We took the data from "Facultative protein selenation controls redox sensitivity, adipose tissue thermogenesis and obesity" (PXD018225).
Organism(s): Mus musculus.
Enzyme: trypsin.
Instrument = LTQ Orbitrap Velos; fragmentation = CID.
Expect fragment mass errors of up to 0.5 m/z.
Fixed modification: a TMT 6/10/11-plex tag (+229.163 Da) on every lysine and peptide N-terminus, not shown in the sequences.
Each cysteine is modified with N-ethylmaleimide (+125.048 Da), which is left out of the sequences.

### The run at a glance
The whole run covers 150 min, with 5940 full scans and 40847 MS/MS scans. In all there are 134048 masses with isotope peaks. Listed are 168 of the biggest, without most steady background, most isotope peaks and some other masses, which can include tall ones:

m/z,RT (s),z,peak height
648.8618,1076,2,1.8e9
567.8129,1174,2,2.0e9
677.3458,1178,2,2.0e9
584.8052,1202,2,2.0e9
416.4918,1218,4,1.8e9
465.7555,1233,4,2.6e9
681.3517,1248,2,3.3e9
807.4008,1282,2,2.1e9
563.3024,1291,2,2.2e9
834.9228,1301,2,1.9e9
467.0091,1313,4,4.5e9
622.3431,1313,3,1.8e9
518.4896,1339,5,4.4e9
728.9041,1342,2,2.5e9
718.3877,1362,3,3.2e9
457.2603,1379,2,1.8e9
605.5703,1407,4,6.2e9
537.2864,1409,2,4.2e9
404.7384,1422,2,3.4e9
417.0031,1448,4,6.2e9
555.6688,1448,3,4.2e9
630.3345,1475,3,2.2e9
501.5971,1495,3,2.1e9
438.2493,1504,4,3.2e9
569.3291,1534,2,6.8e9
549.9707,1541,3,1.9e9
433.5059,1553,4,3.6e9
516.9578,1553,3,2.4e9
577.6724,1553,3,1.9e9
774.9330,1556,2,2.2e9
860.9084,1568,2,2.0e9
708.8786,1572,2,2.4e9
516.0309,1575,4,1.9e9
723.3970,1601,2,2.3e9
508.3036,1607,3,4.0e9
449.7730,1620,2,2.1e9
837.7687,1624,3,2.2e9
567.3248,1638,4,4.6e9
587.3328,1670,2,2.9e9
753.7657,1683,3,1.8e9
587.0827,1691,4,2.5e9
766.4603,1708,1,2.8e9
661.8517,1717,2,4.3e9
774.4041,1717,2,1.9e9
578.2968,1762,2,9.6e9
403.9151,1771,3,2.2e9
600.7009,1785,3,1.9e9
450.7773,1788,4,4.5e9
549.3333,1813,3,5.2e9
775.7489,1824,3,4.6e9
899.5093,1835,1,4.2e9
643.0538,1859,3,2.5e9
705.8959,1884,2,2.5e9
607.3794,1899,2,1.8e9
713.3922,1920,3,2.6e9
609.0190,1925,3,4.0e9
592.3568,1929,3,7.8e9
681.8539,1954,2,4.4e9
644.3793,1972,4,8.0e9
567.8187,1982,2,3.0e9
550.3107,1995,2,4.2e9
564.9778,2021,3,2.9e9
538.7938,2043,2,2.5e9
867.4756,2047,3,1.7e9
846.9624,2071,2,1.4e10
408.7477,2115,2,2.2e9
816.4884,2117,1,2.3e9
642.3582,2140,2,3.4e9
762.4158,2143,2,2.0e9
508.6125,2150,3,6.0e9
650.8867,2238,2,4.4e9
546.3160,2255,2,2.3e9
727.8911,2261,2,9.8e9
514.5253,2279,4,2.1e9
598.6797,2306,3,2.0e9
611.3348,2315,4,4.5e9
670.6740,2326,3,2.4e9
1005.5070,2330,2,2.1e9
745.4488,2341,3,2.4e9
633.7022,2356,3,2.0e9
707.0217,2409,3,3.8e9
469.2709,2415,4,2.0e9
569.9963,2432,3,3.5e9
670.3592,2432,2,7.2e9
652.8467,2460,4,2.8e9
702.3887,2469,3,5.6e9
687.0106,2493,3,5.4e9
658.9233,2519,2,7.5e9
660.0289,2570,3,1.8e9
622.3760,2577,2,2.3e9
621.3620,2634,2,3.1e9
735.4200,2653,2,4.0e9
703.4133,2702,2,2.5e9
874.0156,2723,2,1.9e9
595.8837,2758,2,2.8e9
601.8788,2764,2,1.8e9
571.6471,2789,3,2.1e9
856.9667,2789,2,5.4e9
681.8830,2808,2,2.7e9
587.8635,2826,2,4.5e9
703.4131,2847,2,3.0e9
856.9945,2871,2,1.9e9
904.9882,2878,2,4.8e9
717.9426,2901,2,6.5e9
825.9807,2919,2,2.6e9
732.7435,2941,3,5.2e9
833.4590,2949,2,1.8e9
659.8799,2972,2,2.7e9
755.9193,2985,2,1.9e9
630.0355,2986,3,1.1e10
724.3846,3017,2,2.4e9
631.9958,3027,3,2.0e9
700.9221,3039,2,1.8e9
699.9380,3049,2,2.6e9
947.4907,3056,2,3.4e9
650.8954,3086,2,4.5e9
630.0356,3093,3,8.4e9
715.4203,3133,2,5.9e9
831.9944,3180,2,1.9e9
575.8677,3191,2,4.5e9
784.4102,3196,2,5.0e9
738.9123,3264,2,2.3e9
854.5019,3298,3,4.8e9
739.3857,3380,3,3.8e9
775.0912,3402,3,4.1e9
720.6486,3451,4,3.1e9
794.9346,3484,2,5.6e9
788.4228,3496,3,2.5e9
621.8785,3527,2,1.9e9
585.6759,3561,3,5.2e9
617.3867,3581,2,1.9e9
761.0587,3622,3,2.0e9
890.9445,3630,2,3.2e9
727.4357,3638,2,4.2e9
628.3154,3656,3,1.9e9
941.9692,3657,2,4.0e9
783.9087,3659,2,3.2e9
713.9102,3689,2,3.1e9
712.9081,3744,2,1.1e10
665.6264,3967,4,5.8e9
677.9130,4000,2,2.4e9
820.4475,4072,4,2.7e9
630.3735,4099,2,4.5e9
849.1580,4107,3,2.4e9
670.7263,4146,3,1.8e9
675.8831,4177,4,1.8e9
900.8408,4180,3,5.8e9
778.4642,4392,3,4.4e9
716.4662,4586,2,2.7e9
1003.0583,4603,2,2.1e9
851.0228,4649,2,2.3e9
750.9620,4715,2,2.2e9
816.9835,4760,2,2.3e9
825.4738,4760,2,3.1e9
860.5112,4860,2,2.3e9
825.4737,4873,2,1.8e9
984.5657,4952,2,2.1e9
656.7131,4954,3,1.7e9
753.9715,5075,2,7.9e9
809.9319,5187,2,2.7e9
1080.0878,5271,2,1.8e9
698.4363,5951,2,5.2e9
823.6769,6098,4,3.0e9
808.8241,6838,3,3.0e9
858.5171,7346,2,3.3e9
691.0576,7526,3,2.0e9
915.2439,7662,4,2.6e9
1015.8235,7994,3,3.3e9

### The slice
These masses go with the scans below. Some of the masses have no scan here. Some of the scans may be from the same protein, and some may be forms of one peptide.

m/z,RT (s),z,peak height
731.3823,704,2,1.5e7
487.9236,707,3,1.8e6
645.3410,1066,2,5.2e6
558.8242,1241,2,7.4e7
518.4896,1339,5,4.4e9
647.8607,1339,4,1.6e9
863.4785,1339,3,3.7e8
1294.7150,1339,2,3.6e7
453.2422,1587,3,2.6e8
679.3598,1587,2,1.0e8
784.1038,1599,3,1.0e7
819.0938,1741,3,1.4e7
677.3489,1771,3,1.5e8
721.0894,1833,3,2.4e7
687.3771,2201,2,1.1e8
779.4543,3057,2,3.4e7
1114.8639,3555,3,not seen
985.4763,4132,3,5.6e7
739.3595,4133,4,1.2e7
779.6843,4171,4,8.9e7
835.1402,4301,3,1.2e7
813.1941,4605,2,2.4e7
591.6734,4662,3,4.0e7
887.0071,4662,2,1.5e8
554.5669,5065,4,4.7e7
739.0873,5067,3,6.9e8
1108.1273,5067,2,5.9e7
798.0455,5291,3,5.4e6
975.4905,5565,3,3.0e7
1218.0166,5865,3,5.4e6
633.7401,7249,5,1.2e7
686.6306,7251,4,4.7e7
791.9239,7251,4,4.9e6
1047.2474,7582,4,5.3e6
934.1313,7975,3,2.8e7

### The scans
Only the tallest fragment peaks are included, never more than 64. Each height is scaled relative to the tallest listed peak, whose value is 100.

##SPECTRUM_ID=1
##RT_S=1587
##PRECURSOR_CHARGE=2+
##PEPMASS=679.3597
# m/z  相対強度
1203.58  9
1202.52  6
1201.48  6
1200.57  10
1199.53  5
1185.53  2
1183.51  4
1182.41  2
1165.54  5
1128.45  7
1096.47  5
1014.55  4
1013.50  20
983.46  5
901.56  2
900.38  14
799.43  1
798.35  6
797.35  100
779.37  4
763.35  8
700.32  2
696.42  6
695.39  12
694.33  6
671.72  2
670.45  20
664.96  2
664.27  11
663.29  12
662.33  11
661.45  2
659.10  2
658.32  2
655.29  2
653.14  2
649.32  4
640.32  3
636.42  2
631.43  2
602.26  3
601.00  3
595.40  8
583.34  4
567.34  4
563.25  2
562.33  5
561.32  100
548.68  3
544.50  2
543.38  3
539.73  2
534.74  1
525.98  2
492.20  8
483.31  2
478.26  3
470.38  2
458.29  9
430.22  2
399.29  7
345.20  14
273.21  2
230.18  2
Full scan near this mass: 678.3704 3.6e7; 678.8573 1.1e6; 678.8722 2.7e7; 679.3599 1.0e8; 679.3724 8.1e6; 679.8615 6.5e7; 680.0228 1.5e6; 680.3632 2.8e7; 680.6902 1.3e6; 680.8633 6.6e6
Likeliest peptide: DLHSDWLSR
Estimated confidence: 0.99
From: N(4)-(beta-N-acetylglucosaminyl)-L-asparaginase (Aga, Q64191)
What each peak is: b1+ = 345.20; b2+ = 458.29; y4-H2O+ = 543.38; y4+ = 561.32; y4+ isotope = 562.33; a3+ = 567.34; b3+ = 595.40; y5-H2O+ = 658.32; p-H2O++ = 670.45; y6+ = 763.35; b5-H2O+ = 779.37; b5+ = 797.35; b5+ isotope = 798.35; y7+ = 900.38; y7+ isotope = 901.56; b6+ = 983.46; y8+ = 1013.50; y8+ isotope = 1014.55; b7+ = 1096.47; b8-H2O+ = 1165.54; b8+ = 1183.51

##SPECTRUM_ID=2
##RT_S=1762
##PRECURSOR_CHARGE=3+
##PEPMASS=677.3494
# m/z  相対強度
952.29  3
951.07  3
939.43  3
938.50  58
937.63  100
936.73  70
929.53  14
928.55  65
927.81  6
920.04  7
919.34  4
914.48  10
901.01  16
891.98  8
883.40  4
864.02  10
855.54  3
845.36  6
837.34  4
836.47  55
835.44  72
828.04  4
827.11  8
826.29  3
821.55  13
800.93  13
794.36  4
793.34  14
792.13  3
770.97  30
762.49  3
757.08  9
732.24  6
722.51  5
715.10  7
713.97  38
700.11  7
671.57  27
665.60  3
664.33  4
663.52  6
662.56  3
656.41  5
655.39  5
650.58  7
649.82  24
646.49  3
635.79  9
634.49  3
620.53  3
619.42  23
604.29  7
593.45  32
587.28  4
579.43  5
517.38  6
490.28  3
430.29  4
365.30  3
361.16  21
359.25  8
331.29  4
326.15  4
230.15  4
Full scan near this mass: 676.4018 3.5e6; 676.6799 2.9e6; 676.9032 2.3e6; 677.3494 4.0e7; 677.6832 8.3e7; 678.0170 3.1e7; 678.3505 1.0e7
Likeliest peptide: unassigned

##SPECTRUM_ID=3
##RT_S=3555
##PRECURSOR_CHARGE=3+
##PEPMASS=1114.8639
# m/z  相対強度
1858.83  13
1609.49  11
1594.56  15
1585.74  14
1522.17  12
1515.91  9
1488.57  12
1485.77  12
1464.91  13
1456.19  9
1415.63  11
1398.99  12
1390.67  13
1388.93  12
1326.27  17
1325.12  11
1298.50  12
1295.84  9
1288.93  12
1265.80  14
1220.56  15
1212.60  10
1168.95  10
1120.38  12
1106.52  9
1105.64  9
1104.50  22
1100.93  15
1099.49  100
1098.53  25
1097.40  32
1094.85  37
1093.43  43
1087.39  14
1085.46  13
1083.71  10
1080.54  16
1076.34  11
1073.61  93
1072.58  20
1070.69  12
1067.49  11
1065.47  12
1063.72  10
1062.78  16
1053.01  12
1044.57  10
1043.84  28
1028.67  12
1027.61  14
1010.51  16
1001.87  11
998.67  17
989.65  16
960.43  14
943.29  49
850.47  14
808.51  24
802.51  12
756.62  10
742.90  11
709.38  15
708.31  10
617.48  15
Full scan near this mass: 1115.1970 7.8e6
Likeliest peptide: no peptide assigned

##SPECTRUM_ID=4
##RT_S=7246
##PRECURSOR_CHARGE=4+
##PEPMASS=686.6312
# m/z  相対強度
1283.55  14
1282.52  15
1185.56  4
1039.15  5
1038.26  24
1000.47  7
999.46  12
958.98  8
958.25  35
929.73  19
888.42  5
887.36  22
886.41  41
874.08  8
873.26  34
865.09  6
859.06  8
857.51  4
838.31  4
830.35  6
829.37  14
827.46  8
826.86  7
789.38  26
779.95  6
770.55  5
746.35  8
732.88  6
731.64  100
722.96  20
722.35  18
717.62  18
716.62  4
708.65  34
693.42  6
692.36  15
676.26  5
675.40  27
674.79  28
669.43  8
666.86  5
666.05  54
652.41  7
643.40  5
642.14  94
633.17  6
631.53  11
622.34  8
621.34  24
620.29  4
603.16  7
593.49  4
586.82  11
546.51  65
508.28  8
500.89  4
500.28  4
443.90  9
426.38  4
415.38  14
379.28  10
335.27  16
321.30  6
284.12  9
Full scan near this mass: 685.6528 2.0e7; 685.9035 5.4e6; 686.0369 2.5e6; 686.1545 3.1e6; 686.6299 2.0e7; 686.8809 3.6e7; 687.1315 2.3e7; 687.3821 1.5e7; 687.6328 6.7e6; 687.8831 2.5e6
Likeliest peptide: RPGEPPLDLGSIPWLGHALEFGR
Estimated confidence: 0.99
From: Prostacyclin synthase (Ptgis, O35074)
What each peak is: b4++ = 335.27; y3+ = 379.28; y7++ = 415.38; y8++ = 443.90; y9++ = 500.28; y4+ = 508.28; b8++ = 546.51; y10++ = 593.49; y5+ = 621.34; y5+ isotope = 622.34; b10++ = 631.53; y11++ = 642.14; b4-NH3+ = 652.41; b11-H2O++ = 666.05; b4+ = 669.43; b11++ = 674.79; y6+ = 692.36; y6+ isotope = 693.42; b18+++ = 708.65; b12-H2O++ = 722.35; b12++ = 731.64; b19+++ = 746.35; y14++ = 770.55; b13++ = 779.95; b20+++ = 789.38; y15++ = 826.86; y7+ = 829.37; y7+ isotope = 830.35; b14++ = 873.26; y8+ = 886.41; y8+ isotope = 887.36; b15++ = 929.73; b16++ = 958.25; y9+ = 999.46; y9+ isotope = 1000.47; y19++ = 1038.26; y10+ = 1185.56; y11+ = 1282.52; y11+ isotope = 1283.55

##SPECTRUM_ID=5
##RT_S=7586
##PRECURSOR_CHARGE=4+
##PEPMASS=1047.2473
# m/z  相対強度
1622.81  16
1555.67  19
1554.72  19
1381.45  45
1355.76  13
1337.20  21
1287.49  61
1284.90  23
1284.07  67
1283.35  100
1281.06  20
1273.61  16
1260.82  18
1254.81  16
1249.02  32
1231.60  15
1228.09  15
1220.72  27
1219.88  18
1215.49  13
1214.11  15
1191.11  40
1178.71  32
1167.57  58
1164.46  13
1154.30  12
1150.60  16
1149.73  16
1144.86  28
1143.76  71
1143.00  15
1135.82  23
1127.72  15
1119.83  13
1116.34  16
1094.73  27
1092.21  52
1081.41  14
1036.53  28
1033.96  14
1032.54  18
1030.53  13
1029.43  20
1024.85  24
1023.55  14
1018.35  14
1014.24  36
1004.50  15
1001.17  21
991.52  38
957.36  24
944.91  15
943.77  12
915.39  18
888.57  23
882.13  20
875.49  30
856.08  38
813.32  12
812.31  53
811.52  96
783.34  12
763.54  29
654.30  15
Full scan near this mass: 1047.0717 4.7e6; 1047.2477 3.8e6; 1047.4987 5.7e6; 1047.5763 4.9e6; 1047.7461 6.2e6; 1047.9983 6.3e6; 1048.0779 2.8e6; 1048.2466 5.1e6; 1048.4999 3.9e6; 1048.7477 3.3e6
Likeliest peptide: CVDSSAAFLQGLWQHYHPGLPPPDVSDMECGPPR
Estimated confidence: 0.90
From: Multiple inositol polyphosphate phosphatase 1 (Minpp1, Q9Z2L6)
What each peak is: y5+ = 654.30; y6+ = 783.34; y14++ = 811.52; b20+++ = 856.08; y17++ = 944.91; b24+++ = 991.52; y8+ = 1029.43; y8+ isotope = 1030.53; y9+ = 1116.34; b17++ = 1149.73; y10+ = 1215.49; b20++ = 1283.35

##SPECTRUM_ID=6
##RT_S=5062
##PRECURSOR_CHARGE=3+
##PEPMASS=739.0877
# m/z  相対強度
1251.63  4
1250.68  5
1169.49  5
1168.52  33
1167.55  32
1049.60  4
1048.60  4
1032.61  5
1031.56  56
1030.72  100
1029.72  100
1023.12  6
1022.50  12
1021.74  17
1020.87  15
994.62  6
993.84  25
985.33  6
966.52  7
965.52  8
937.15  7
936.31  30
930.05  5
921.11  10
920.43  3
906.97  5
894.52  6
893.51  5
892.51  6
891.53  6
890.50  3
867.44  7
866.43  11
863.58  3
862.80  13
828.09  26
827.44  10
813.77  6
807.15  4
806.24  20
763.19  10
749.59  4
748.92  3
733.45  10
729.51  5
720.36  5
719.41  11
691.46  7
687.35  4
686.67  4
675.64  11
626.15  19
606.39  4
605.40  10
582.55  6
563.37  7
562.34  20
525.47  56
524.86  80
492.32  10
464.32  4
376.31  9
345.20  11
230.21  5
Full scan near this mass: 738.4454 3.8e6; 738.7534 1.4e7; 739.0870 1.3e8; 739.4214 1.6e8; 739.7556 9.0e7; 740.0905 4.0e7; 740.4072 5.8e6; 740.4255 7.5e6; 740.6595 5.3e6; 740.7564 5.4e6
Likeliest peptide: DFINFVSDKEWK
Estimated confidence: 0.99
From: Thioredoxin-related transmembrane protein 1 (Tmx1, Q8VBT0)
What each peak is: b1+ = 345.20; y1+ = 376.31; a2+ = 464.32; b2+ = 492.32; y4++ = 524.86; y2+ = 562.34; y2+ isotope = 563.37; b3+ = 605.40; b3+ isotope = 606.39; y6++ = 626.15; y7++ = 675.64; y3+ = 691.46; b4+ = 719.41; b4+ isotope = 720.36; p-H2O+++ = 733.45; y8++ = 748.92; b9++ = 763.19; y9++ = 806.24; b10++ = 827.44; y10++ = 862.80; b5+ = 866.43; b5+ isotope = 867.44; b11++ = 920.43; y11++ = 936.31; b6+ = 965.52; y4+ = 1048.60; b8+ = 1167.55; y6+ = 1250.68; y6+ isotope = 1251.63

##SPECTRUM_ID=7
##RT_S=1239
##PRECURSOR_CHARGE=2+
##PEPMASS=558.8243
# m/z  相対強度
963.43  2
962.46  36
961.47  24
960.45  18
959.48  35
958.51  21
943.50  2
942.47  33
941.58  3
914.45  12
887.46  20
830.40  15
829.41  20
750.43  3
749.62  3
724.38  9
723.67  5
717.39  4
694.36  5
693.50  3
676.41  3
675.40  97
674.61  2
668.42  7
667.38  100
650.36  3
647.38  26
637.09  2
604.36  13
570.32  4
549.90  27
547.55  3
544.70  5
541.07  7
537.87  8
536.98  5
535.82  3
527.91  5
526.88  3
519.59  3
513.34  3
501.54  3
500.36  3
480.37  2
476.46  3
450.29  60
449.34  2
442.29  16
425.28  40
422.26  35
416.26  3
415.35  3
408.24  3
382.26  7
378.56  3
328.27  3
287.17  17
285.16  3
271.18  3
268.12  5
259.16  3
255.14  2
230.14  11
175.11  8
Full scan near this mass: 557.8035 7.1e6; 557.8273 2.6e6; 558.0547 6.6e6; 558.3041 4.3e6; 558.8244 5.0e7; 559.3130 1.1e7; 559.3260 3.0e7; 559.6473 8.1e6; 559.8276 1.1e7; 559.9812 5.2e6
Likeliest peptide: GYPGAPGLR
Estimated confidence: 0.99
From: Collagen alpha-1(IV) chain (Col4a1, P02463)
What each peak is: y1+ = 175.11; a1+ = 259.16; y2-NH3+ = 271.18; b1+ = 287.17; y3-NH3+ = 328.27; a2+ = 422.26; y4-NH3+ = 425.28; y4+ = 442.29; b2+ = 450.29; y5+ = 513.34; p-H2O++ = 549.90; y6+ = 570.32; b4+ = 604.36; a5+ = 647.38; y7-NH3+ = 650.36; y7+ = 667.38; y7+ isotope = 668.42; b5+ = 675.40; b5+ isotope = 676.41; b7+ = 829.41; y8+ = 830.40; b8+ = 942.47; b8+ isotope = 943.50

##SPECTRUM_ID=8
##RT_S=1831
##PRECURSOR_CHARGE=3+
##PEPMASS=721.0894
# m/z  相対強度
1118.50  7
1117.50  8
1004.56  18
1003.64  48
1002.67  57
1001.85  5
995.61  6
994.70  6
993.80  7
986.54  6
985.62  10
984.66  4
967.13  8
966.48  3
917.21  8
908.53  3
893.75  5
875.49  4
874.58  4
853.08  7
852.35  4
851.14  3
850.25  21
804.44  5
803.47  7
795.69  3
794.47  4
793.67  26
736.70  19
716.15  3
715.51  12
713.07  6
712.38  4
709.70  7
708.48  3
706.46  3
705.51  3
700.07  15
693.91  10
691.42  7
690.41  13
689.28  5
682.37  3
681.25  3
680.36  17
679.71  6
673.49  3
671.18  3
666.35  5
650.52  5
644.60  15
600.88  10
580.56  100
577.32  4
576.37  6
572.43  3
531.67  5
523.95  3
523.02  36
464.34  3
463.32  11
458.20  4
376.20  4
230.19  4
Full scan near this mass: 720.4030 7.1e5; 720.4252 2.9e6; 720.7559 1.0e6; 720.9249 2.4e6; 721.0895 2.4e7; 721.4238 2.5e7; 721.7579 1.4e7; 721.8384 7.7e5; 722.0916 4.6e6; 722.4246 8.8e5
Likeliest peptide: VENKDDQALNLSK
Estimated confidence: 0.99
From: Trafficking regulator of GLUT4 1 (Trarg1, Q8C838)
What each peak is: y1+ = 376.20; b2+ = 458.20; y2+ = 463.32; y2+ isotope = 464.34; b5++ = 523.02; b3+ = 572.43; y3+ = 576.37; b6++ = 580.56; b7++ = 644.60; b8++ = 680.36; y4+ = 690.41; y4+ isotope = 691.42; b9++ = 736.70; b10++ = 793.67; y5+ = 803.47; b11++ = 850.25; y6+ = 874.58; y12++ = 917.21; y7-NH3+ = 985.62; y7-NH3+ isotope = 986.54; y7+ = 1002.67

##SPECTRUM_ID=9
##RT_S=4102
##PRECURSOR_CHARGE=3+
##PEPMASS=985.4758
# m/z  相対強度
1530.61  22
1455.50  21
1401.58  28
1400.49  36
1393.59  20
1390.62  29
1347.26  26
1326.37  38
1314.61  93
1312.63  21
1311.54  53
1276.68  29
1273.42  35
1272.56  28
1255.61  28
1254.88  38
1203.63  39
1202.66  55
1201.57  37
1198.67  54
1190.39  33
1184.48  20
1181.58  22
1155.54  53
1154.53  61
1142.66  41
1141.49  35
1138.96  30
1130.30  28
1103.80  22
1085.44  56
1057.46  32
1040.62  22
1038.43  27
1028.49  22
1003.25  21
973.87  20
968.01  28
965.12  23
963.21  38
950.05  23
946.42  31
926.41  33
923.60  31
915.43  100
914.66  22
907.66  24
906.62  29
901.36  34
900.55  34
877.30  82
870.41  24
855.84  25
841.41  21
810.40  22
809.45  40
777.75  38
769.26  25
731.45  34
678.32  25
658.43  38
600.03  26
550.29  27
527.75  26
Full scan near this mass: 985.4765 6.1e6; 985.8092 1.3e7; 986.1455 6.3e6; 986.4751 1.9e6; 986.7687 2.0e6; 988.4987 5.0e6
Likeliest peptide: SQTQGPPDNPGFVESVDEYQFVER
Estimated confidence: 0.99
From: Large ribosomal subunit protein mL49 (Mrpl49, Q9CQ40)
What each peak is: y4+ = 550.29; y5+ = 678.32; b5+ = 731.45; b13++ = 777.75; y6+ = 841.41; y15++ = 901.36; b16-H2O++ = 926.41; b8+ = 1040.62; b18++ = 1057.46; y8+ = 1085.44; b19++ = 1138.96; y20++ = 1141.49; b9+ = 1154.53; b9+ isotope = 1155.54; y9+ = 1184.48; y22++ = 1255.61; b21++ = 1276.68; b22++ = 1326.37; b23++ = 1390.62; y11+ = 1400.49; y11+ isotope = 1401.58; b12+ = 1455.50

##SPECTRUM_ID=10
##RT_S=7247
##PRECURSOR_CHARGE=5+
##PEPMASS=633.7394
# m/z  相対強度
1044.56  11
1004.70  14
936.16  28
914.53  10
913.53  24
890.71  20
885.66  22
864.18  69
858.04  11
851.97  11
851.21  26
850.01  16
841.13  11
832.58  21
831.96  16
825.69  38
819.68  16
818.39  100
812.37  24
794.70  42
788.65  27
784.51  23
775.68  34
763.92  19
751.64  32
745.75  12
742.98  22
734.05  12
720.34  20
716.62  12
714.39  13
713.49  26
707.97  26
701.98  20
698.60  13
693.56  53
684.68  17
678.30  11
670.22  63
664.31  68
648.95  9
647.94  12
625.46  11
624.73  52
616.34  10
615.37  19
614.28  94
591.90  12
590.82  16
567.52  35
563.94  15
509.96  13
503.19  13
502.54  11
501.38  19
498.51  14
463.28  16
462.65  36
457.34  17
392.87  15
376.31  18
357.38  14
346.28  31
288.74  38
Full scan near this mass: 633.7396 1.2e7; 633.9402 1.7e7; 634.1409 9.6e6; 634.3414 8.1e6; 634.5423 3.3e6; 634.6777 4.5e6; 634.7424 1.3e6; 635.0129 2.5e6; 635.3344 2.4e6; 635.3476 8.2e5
Likeliest peptide: SIALVAEMIHTATLVHDDVIDDASSRR
Estimated confidence: 0.99
From: All trans-polyprenyl-diphosphate synthase PDSS1 (Pdss1, Q33DR2)
What each peak is: y5++ = 288.74; y6++ = 346.28; b3+ = 501.38; y9++ = 509.96; b4+ = 614.28; b4+ isotope = 615.37; y17+++ or y11++ = 624.73; b10++ = 647.94; y18+++ = 670.22; y12++ = 693.56; b11++ = 698.60; b5+ = 713.49; b5+ isotope = 714.39; b12++ or y13-H2O++ = 734.05; y13++ = 742.98; y20+++ = 751.64; b13-H2O++ = 775.68; b6+ or b13++ = 784.51; y21+++ = 794.70; y22+++ = 818.39; b21+++ = 825.69; b14++ or y15-H2O++ = 841.13; y15++ = 850.01; b22+++ = 864.18; y16++ = 885.66; b15++ = 890.71; b7+ = 913.53; b7+ isotope = 914.53; y17++ = 936.16; y18++ = 1004.70; b8+ = 1044.56

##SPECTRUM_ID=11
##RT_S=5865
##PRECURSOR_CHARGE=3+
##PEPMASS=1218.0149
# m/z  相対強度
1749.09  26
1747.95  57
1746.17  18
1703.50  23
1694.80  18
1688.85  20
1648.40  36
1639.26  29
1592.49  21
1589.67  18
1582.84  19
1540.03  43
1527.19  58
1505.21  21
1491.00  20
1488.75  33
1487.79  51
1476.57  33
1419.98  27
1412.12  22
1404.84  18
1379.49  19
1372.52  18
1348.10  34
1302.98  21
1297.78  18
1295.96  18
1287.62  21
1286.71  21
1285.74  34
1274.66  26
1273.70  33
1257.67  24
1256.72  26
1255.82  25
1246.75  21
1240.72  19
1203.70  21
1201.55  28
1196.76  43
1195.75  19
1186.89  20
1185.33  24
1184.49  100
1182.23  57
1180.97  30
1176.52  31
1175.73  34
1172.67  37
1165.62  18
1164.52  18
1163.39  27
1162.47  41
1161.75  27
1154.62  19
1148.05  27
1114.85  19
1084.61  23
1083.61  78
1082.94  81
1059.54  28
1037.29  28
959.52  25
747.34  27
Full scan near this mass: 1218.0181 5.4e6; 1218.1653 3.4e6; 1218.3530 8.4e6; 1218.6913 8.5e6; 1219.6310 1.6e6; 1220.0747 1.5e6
Likeliest peptide: QLETEQTILPSLRPTIDINVNSQEEVVK
Estimated confidence: 0.99
From: Band 4.1-like protein 5 (Epb41l5, Q8BGS1)
What each peak is: b7+ = 1059.54; b17++ = 1082.94; b8-H2O+ = 1154.62; y8+ = 1161.75; b8+ = 1172.67; y19++ = 1184.49; b19++ = 1196.76; y20++ = 1240.72; b9+ = 1285.74; b9+ isotope = 1286.71; y22++ = 1348.10; y23++ = 1412.12; y24++ = 1476.57; y11+ = 1487.79; y11+ isotope = 1488.75; y25++ = 1527.19; b25++ = 1540.03; b12+ = 1582.84; b26++ = 1589.67; y27++ = 1648.40

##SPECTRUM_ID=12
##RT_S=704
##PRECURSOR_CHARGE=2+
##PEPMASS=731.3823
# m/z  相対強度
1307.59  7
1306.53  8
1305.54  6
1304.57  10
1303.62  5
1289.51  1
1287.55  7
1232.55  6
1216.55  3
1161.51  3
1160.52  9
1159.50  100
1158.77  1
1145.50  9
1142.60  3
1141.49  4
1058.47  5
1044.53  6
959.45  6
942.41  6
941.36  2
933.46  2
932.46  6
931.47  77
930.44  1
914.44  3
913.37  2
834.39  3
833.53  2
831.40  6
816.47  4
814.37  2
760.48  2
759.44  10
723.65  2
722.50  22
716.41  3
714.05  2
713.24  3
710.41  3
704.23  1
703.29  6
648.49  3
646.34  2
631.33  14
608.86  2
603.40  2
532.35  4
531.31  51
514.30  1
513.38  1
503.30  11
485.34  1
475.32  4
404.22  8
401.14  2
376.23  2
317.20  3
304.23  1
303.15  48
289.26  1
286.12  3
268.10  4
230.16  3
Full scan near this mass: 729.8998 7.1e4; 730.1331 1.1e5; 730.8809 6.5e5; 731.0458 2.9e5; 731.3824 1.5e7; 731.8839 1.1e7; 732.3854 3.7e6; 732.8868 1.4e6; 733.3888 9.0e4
Likeliest peptide: SSVQQGDLDGAR
Estimated confidence: 0.99
From: Trafficking regulator of GLUT4 1 (Trarg1, Q8C838)
What each peak is: y3-NH3+ = 286.12; y3+ = 303.15; b1+ = 317.20; a2+ = 376.23; b2+ = 404.22; a3+ = 475.32; b3+ = 503.30; y5+ = 531.31; y5+ isotope = 532.35; a4+ = 603.40; b4+ = 631.33; y7+ = 703.29; y7+ isotope = 704.23; p-H2O++ = 722.50; b5+ = 759.44; b5+ isotope = 760.48; y8-NH3+ = 814.37; b6+ = 816.47; y8+ = 831.40; b7-NH3+ = 914.44; b7+ = 931.47; b7+ isotope = 932.46; y9-H2O+ = 941.36; y9-NH3+ = 942.41; y9+ = 959.45; b8+ = 1044.53; y10+ = 1058.47; b9-H2O+ = 1141.49; y11+ = 1145.50; b9+ = 1159.50; b9+ isotope = 1160.52; b10+ = 1216.55; b11+ = 1287.55

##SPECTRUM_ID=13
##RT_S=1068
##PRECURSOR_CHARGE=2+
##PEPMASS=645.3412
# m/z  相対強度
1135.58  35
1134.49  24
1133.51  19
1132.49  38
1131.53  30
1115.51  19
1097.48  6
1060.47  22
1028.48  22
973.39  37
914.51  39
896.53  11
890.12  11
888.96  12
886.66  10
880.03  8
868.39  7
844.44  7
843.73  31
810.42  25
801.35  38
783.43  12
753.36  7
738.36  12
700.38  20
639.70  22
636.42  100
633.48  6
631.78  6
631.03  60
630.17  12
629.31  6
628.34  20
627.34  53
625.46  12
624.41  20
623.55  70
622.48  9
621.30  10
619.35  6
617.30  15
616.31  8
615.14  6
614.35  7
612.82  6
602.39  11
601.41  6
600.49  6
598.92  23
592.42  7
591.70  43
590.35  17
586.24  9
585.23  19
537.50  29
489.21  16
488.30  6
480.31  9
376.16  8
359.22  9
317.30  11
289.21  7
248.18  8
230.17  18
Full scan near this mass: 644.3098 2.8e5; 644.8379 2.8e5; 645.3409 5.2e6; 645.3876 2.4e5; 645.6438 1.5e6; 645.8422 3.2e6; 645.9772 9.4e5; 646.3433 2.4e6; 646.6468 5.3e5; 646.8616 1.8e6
Likeliest peptide: SYGYTINSR
Estimated confidence: 0.99
From: Multiple inositol polyphosphate phosphatase 1 (Minpp1, Q9Z2L6)
What each peak is: a1+ = 289.21; b1+ = 317.30; y3-NH3+ = 359.22; y3+ = 376.16; b2+ = 480.31; y4+ = 489.21; y5+ = 590.35; p-H2O++ = 636.42; b4+ = 700.38; y6+ = 753.36; b5-H2O+ = 783.43; b5+ = 801.35; y7+ = 810.42; b6-H2O+ = 896.53; b6+ = 914.51; y8+ = 973.39; b7+ = 1028.48; b8-H2O+ = 1097.48; b8+ = 1115.51

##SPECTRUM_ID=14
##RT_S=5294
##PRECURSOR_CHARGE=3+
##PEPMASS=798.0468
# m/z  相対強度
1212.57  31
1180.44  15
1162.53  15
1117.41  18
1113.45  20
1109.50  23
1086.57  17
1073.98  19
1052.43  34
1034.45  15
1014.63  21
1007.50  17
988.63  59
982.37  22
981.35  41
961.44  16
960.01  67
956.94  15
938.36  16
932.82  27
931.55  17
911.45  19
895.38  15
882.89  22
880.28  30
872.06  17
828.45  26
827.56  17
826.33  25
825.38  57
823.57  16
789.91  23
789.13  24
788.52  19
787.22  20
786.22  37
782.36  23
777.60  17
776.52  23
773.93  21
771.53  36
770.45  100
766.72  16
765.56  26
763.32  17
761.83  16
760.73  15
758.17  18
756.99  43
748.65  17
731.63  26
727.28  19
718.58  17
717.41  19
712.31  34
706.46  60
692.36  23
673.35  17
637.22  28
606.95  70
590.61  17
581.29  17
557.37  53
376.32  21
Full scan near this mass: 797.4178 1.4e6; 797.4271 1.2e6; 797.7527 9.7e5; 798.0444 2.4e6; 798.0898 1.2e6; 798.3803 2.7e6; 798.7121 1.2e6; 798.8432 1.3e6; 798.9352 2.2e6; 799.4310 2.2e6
Likeliest peptide: CAEGLVDAVQATDQYCAR
Estimated confidence: 0.99
From: Conserved oligomeric Golgi complex subunit 1 (Cog1, Q9Z160)
What each peak is: b8++ = 557.37; b9++ = 606.95; y4+ = 637.22; b11++ = 706.46; b12++ = 756.99; b5+ = 828.45; y6+ = 880.28; b15++ = 960.01; y7+ = 981.35; y7+ isotope = 982.37; y8+ = 1052.43; b16++ = 1073.98; b17++ = 1109.50; b8+ = 1113.45; y9+ = 1180.44; b9+ = 1212.57

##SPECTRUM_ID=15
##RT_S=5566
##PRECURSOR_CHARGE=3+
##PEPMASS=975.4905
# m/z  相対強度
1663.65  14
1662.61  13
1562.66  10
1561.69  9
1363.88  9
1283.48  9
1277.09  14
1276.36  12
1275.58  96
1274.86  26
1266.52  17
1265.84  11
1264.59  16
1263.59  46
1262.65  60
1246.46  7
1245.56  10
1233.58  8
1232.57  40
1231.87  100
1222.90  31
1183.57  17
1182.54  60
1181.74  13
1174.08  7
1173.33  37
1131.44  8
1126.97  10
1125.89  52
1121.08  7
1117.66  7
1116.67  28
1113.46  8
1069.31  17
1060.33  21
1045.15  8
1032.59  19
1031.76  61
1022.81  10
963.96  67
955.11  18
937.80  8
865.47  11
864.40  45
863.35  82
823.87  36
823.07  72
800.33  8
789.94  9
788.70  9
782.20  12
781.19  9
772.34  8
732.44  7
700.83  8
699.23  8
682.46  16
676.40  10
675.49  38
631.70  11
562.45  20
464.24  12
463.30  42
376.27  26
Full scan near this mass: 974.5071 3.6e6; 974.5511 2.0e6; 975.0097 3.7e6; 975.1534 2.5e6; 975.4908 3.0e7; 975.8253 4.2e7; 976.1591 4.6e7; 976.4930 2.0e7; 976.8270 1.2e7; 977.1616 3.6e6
Likeliest peptide: QASSEMPGCTGGTTPDDFILVSK
Estimated confidence: 0.99
From: TBC1 domain family member 5 (Tbc1d5, Q80XQ2)
What each peak is: y1+ = 376.27; y2+ = 463.30; y2+ isotope = 464.24; y3+ = 562.45; y4+ = 675.49; y4+ isotope = 676.40; y10++ = 682.46; b5+ = 732.44; b13-H2O++ = 772.34; b13++ or y13-H2O++ = 781.19; b14-H2O++ = 823.07; b6+ = 863.35; b6+ isotope = 864.40; b16++ = 937.80; y17++ = 1031.76; b18++ = 1069.31; b19-H2O++ = 1116.67; b19++ = 1125.89; b20-H2O++ = 1173.33; b21-H2O++ = 1222.90; b21++ = 1231.87; b9+ = 1245.56; b9+ isotope = 1246.46; y9+ = 1262.65; y9+ isotope = 1263.59; b22++ = 1275.58; y10+ = 1363.88; b13+ = 1561.69; b13+ isotope = 1562.66; b14+ = 1662.61; b14+ isotope = 1663.65

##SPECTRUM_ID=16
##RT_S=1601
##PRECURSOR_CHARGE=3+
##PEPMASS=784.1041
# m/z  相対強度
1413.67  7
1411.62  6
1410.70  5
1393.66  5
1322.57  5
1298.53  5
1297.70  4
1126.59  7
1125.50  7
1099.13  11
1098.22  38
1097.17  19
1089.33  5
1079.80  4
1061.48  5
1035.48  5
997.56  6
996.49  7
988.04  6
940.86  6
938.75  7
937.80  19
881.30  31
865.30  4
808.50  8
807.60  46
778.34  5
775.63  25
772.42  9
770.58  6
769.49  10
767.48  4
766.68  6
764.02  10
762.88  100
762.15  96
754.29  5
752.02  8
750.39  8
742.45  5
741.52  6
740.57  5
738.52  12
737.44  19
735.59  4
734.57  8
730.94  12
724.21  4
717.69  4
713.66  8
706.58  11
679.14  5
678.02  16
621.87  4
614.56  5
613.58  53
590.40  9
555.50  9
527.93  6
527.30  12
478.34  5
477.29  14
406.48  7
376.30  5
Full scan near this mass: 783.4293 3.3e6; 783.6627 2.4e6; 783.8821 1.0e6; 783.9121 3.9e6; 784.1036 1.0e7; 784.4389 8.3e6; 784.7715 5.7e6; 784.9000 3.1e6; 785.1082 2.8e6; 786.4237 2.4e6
Likeliest peptide: KHSLEGDEGSDFITK
Estimated confidence: 0.99
From: Gamma-taxilin (Txlng, Q8BHN1)
What each peak is: y1+ = 376.30; b3++ = 406.48; y2+ = 477.29; y2+ isotope = 478.34; b5++ = 527.30; y3+ = 590.40; b7++ = 613.58; b8++ = 678.02; b9++ = 706.58; y4+ = 737.44; y4+ isotope = 738.52; b11++ = 807.60; b12++ = 881.30; b13++ = 937.80; b14++ = 988.04; y7+ = 996.49; y8+ = 1125.50; y10+ = 1297.70; b9+ = 1411.62

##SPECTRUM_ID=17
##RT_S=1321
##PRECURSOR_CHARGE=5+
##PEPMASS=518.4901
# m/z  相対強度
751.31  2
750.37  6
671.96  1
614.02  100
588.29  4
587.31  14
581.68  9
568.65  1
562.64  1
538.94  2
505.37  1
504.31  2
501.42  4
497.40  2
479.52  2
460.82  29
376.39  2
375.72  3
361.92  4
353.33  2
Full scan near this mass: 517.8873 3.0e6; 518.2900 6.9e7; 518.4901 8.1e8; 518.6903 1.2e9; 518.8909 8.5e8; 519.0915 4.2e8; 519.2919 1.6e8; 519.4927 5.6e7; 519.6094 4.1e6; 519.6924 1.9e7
Likeliest peptide: DQNYPGAIAIHHPNVAEKR
Estimated confidence: 0.90
From: Protease 1 (P15636, Achromobacter lyticus), a common contaminant
What each peak is: y12+++ = 538.94; y14+++ = 581.68; b3+ = 587.31; b3+ isotope = 588.29; y15+++ = 614.02; b4+ = 750.37; b4+ isotope = 751.31

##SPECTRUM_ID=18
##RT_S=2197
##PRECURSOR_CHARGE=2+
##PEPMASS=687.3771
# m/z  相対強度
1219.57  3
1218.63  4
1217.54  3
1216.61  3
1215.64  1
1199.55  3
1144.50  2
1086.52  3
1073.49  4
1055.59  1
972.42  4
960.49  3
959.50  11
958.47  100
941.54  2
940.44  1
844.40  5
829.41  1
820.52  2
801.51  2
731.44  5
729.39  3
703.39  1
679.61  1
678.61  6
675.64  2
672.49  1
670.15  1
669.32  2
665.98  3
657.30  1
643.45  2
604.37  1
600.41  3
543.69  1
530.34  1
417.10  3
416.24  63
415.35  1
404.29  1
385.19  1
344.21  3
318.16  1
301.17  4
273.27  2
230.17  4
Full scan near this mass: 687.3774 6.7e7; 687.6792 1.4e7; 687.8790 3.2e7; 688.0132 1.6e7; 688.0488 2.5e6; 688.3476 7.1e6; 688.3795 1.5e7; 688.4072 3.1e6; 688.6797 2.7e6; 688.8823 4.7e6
Likeliest peptide: ADPSMLQNLR
Estimated confidence: 0.99
From: Coiled-coil domain-containing protein 93 (Ccdc93, Q7TQK5)
What each peak is: a1+ = 273.27; b1+ = 301.17; b2+ = 416.24; b2+ isotope = 417.10; b4+ = 600.41; y5+ = 643.45; b5+ = 731.44; y8+ = 958.47; y8+ isotope = 959.50; b7+ = 972.42; y9+ = 1073.49; b8+ = 1086.52; b9+ = 1199.55

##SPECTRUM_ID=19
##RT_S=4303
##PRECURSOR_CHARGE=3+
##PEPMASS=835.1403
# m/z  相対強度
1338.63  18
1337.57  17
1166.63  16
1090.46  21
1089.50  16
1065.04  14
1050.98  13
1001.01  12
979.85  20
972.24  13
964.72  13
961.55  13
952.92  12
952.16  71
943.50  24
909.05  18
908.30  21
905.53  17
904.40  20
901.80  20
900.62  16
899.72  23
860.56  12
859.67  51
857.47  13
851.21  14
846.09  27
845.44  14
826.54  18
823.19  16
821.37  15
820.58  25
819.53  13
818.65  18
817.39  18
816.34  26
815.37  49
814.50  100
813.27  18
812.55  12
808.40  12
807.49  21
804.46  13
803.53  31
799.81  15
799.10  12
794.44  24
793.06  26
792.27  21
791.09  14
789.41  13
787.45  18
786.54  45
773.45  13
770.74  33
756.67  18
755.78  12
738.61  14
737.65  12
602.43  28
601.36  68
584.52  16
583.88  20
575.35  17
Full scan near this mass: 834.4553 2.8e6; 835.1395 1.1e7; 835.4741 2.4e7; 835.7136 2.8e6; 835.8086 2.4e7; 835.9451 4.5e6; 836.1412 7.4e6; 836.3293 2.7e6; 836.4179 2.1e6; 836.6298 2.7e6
Likeliest peptide: DGLEGLPGPQGSPGLIGQPGAK
Estimated confidence: 0.90
From: Collagen alpha-1(IV) chain (Col4a1, P02463)
What each peak is: y4+ = 601.36; y4+ isotope = 602.43; y6+ = 786.54; y6+ isotope = 787.45; b6+ = 814.50; b6+ isotope = 815.37; y16++ = 845.44; b16++ = 859.67; y7+ = 899.72; y7+ isotope = 900.62; b18++ = 952.16; y10+ = 1166.63

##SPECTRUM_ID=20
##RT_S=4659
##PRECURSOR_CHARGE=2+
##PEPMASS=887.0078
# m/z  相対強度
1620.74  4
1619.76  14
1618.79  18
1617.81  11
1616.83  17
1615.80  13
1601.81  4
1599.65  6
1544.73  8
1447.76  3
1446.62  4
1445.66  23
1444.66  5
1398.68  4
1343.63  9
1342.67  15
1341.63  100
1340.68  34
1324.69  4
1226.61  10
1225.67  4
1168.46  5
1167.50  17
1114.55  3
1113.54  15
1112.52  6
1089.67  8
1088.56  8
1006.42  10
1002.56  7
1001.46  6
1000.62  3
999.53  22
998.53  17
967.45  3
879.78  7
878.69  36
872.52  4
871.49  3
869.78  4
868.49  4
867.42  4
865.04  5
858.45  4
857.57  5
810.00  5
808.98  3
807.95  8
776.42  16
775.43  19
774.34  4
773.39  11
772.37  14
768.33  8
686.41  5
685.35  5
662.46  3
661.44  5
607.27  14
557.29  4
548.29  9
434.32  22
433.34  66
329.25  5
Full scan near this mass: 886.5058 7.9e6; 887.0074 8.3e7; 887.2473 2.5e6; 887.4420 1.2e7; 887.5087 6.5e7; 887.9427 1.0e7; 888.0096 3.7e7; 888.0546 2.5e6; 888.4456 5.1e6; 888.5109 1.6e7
Likeliest peptide: VCQSLINLDGK
Estimated confidence: 0.99
From: Type 2 phosphatidylinositol 4,5-bisphosphate 4-phosphatase (Pip4p2, Q9CZX7)
What each peak is: b1+ = 329.25; y2+ = 433.34; y2+ isotope = 434.32; y3+ = 548.29; b2+ = 557.29; y4+ = 661.44; b3+ = 685.35; b4+ = 772.37; y5+ = 775.43; b5-H2O+ = 867.42; b5-NH3+ = 868.49; y6-NH3+ = 871.49; b6+ = 998.53; y7+ = 1001.46; y8+ = 1088.56; b7+ = 1112.52; b8+ = 1225.67; b9+ = 1340.68; y10+ = 1444.66

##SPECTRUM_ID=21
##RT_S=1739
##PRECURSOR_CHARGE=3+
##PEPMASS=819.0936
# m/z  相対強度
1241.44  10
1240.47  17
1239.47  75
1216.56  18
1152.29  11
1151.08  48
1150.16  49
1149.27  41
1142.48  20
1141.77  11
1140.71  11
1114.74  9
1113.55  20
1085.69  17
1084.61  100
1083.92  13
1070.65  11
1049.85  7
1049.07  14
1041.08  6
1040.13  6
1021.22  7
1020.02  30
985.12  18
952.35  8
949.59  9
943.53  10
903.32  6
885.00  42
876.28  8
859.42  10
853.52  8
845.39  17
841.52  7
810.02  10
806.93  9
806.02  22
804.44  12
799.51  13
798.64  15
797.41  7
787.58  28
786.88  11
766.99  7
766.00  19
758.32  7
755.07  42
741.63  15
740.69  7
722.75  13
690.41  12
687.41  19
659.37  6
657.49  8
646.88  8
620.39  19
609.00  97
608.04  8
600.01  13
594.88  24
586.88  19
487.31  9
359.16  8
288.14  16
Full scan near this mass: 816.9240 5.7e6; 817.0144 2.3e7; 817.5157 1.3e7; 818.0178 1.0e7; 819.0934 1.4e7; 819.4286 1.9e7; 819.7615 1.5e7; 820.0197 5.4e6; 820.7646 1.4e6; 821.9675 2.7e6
Likeliest peptide: EQAEATKPPAEACEELR
Estimated confidence: 0.99
From: Ankycorbin (Rai14, Q9EP71)
What each peak is: y2+ = 288.14; b1+ = 359.16; b2+ = 487.31; b7++ = 609.00; y10++ = 620.39; b8++ = 657.49; a4+ = 659.37; b4+ = 687.41; b10++ = 741.63; b5+ = 758.32; b11++ = 806.02; y6+ = 845.39; b6+ = 859.42; y13++ = 885.00; y14++ = 949.59; y15++ = 985.12; b14++ = 1020.02; y16-H2O++ = 1040.13; y16++ = 1049.07; b15++ = 1084.61; y9+ = 1142.48; b7+ = 1216.56; y10+ = 1239.47; y10+ isotope = 1240.47

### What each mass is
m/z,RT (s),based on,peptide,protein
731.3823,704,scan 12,SSVQQGDLDGAR,Trarg1
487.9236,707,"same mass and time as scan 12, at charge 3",SSVQQGDLDGAR,Trarg1
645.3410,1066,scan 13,SYGYTINSR,Minpp1
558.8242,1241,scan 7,GYPGAPGLR,Col4a1
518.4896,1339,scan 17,DQNYPGAIAIHHPNVAEKR,"Protease 1 (P15636) of Achromobacter lyticus, a contaminant"
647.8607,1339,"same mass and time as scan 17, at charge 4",DQNYPGAIAIHHPNVAEKR,"Protease 1 (P15636) of Achromobacter lyticus, a contaminant"
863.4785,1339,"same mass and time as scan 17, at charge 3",DQNYPGAIAIHHPNVAEKR,"Protease 1 (P15636) of Achromobacter lyticus, a contaminant"
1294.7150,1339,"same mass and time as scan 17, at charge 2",DQNYPGAIAIHHPNVAEKR,"Protease 1 (P15636) of Achromobacter lyticus, a contaminant"
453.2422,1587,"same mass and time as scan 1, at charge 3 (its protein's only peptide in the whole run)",DLHSDWLSR,Aga (rests on one peptide)
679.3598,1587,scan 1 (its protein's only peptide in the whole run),DLHSDWLSR,Aga (rests on one peptide)
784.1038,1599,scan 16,KHSLEGDEGSDFITK,Txlng
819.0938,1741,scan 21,EQAEATKPPAEACEELR,Rai14
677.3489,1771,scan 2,unlabelled,-
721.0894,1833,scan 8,VENKDDQALNLSK,Trarg1
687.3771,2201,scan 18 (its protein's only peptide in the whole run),ADPSMLQNLR,Ccdc93 (rests on one peptide)
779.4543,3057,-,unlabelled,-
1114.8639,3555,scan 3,unlabelled,-
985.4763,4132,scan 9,SQTQGPPDNPGFVESVDEYQFVER,Mrpl49
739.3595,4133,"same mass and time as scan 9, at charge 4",SQTQGPPDNPGFVESVDEYQFVER,Mrpl49
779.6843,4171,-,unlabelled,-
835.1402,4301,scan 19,DGLEGLPGPQGSPGLIGQPGAK,Col4a1
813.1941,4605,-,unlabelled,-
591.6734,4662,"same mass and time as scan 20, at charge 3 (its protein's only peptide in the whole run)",VCQSLINLDGK,Pip4p2 (rests on one peptide)
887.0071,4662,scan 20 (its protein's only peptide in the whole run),VCQSLINLDGK,Pip4p2 (rests on one peptide)
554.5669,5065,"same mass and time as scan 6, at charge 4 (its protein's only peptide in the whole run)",DFINFVSDKEWK,Tmx1 (rests on one peptide)
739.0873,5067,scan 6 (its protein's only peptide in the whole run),DFINFVSDKEWK,Tmx1 (rests on one peptide)
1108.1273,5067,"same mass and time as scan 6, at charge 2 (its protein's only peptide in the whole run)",DFINFVSDKEWK,Tmx1 (rests on one peptide)
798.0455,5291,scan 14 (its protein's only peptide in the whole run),CAEGLVDAVQATDQYCAR,Cog1 (rests on one peptide)
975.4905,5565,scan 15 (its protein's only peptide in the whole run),QASSEMPGCTGGTTPDDFILVSK,Tbc1d5 (rests on one peptide)
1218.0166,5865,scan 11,QLETEQTILPSLRPTIDINVNSQEEVVK,Epb41l5
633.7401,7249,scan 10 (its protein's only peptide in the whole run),SIALVAEMIHTATLVHDDVIDDASSRR,Pdss1 (rests on one peptide)
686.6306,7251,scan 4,RPGEPPLDLGSIPWLGHALEFGR,Ptgis
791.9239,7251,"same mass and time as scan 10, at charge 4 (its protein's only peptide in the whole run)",SIALVAEMIHTATLVHDDVIDDASSRR,Pdss1 (rests on one peptide)
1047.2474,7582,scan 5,CVDSSAAFLQGLWQHYHPGLPPPDVSDMECGPPR,Minpp1
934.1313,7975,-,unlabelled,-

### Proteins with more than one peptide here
- Scans 5 and 13: 2 peptides of Multiple inositol polyphosphate phosphatase 1 (Minpp1, Q9Z2L6). These scans cover residues 181-214 and 320-328 of its 481 residues.
- Scans 7 and 19: 2 peptides of Collagen alpha-1(IV) chain (Col4a1, P02463). These scans cover residues 347-355 and 506-527 of its 1669 residues.
- Scans 8 and 12: 2 peptides of Trafficking regulator of GLUT4 1 (Trarg1, Q8C838). These scans cover residues 30-42 and 129-140 of its 173 residues.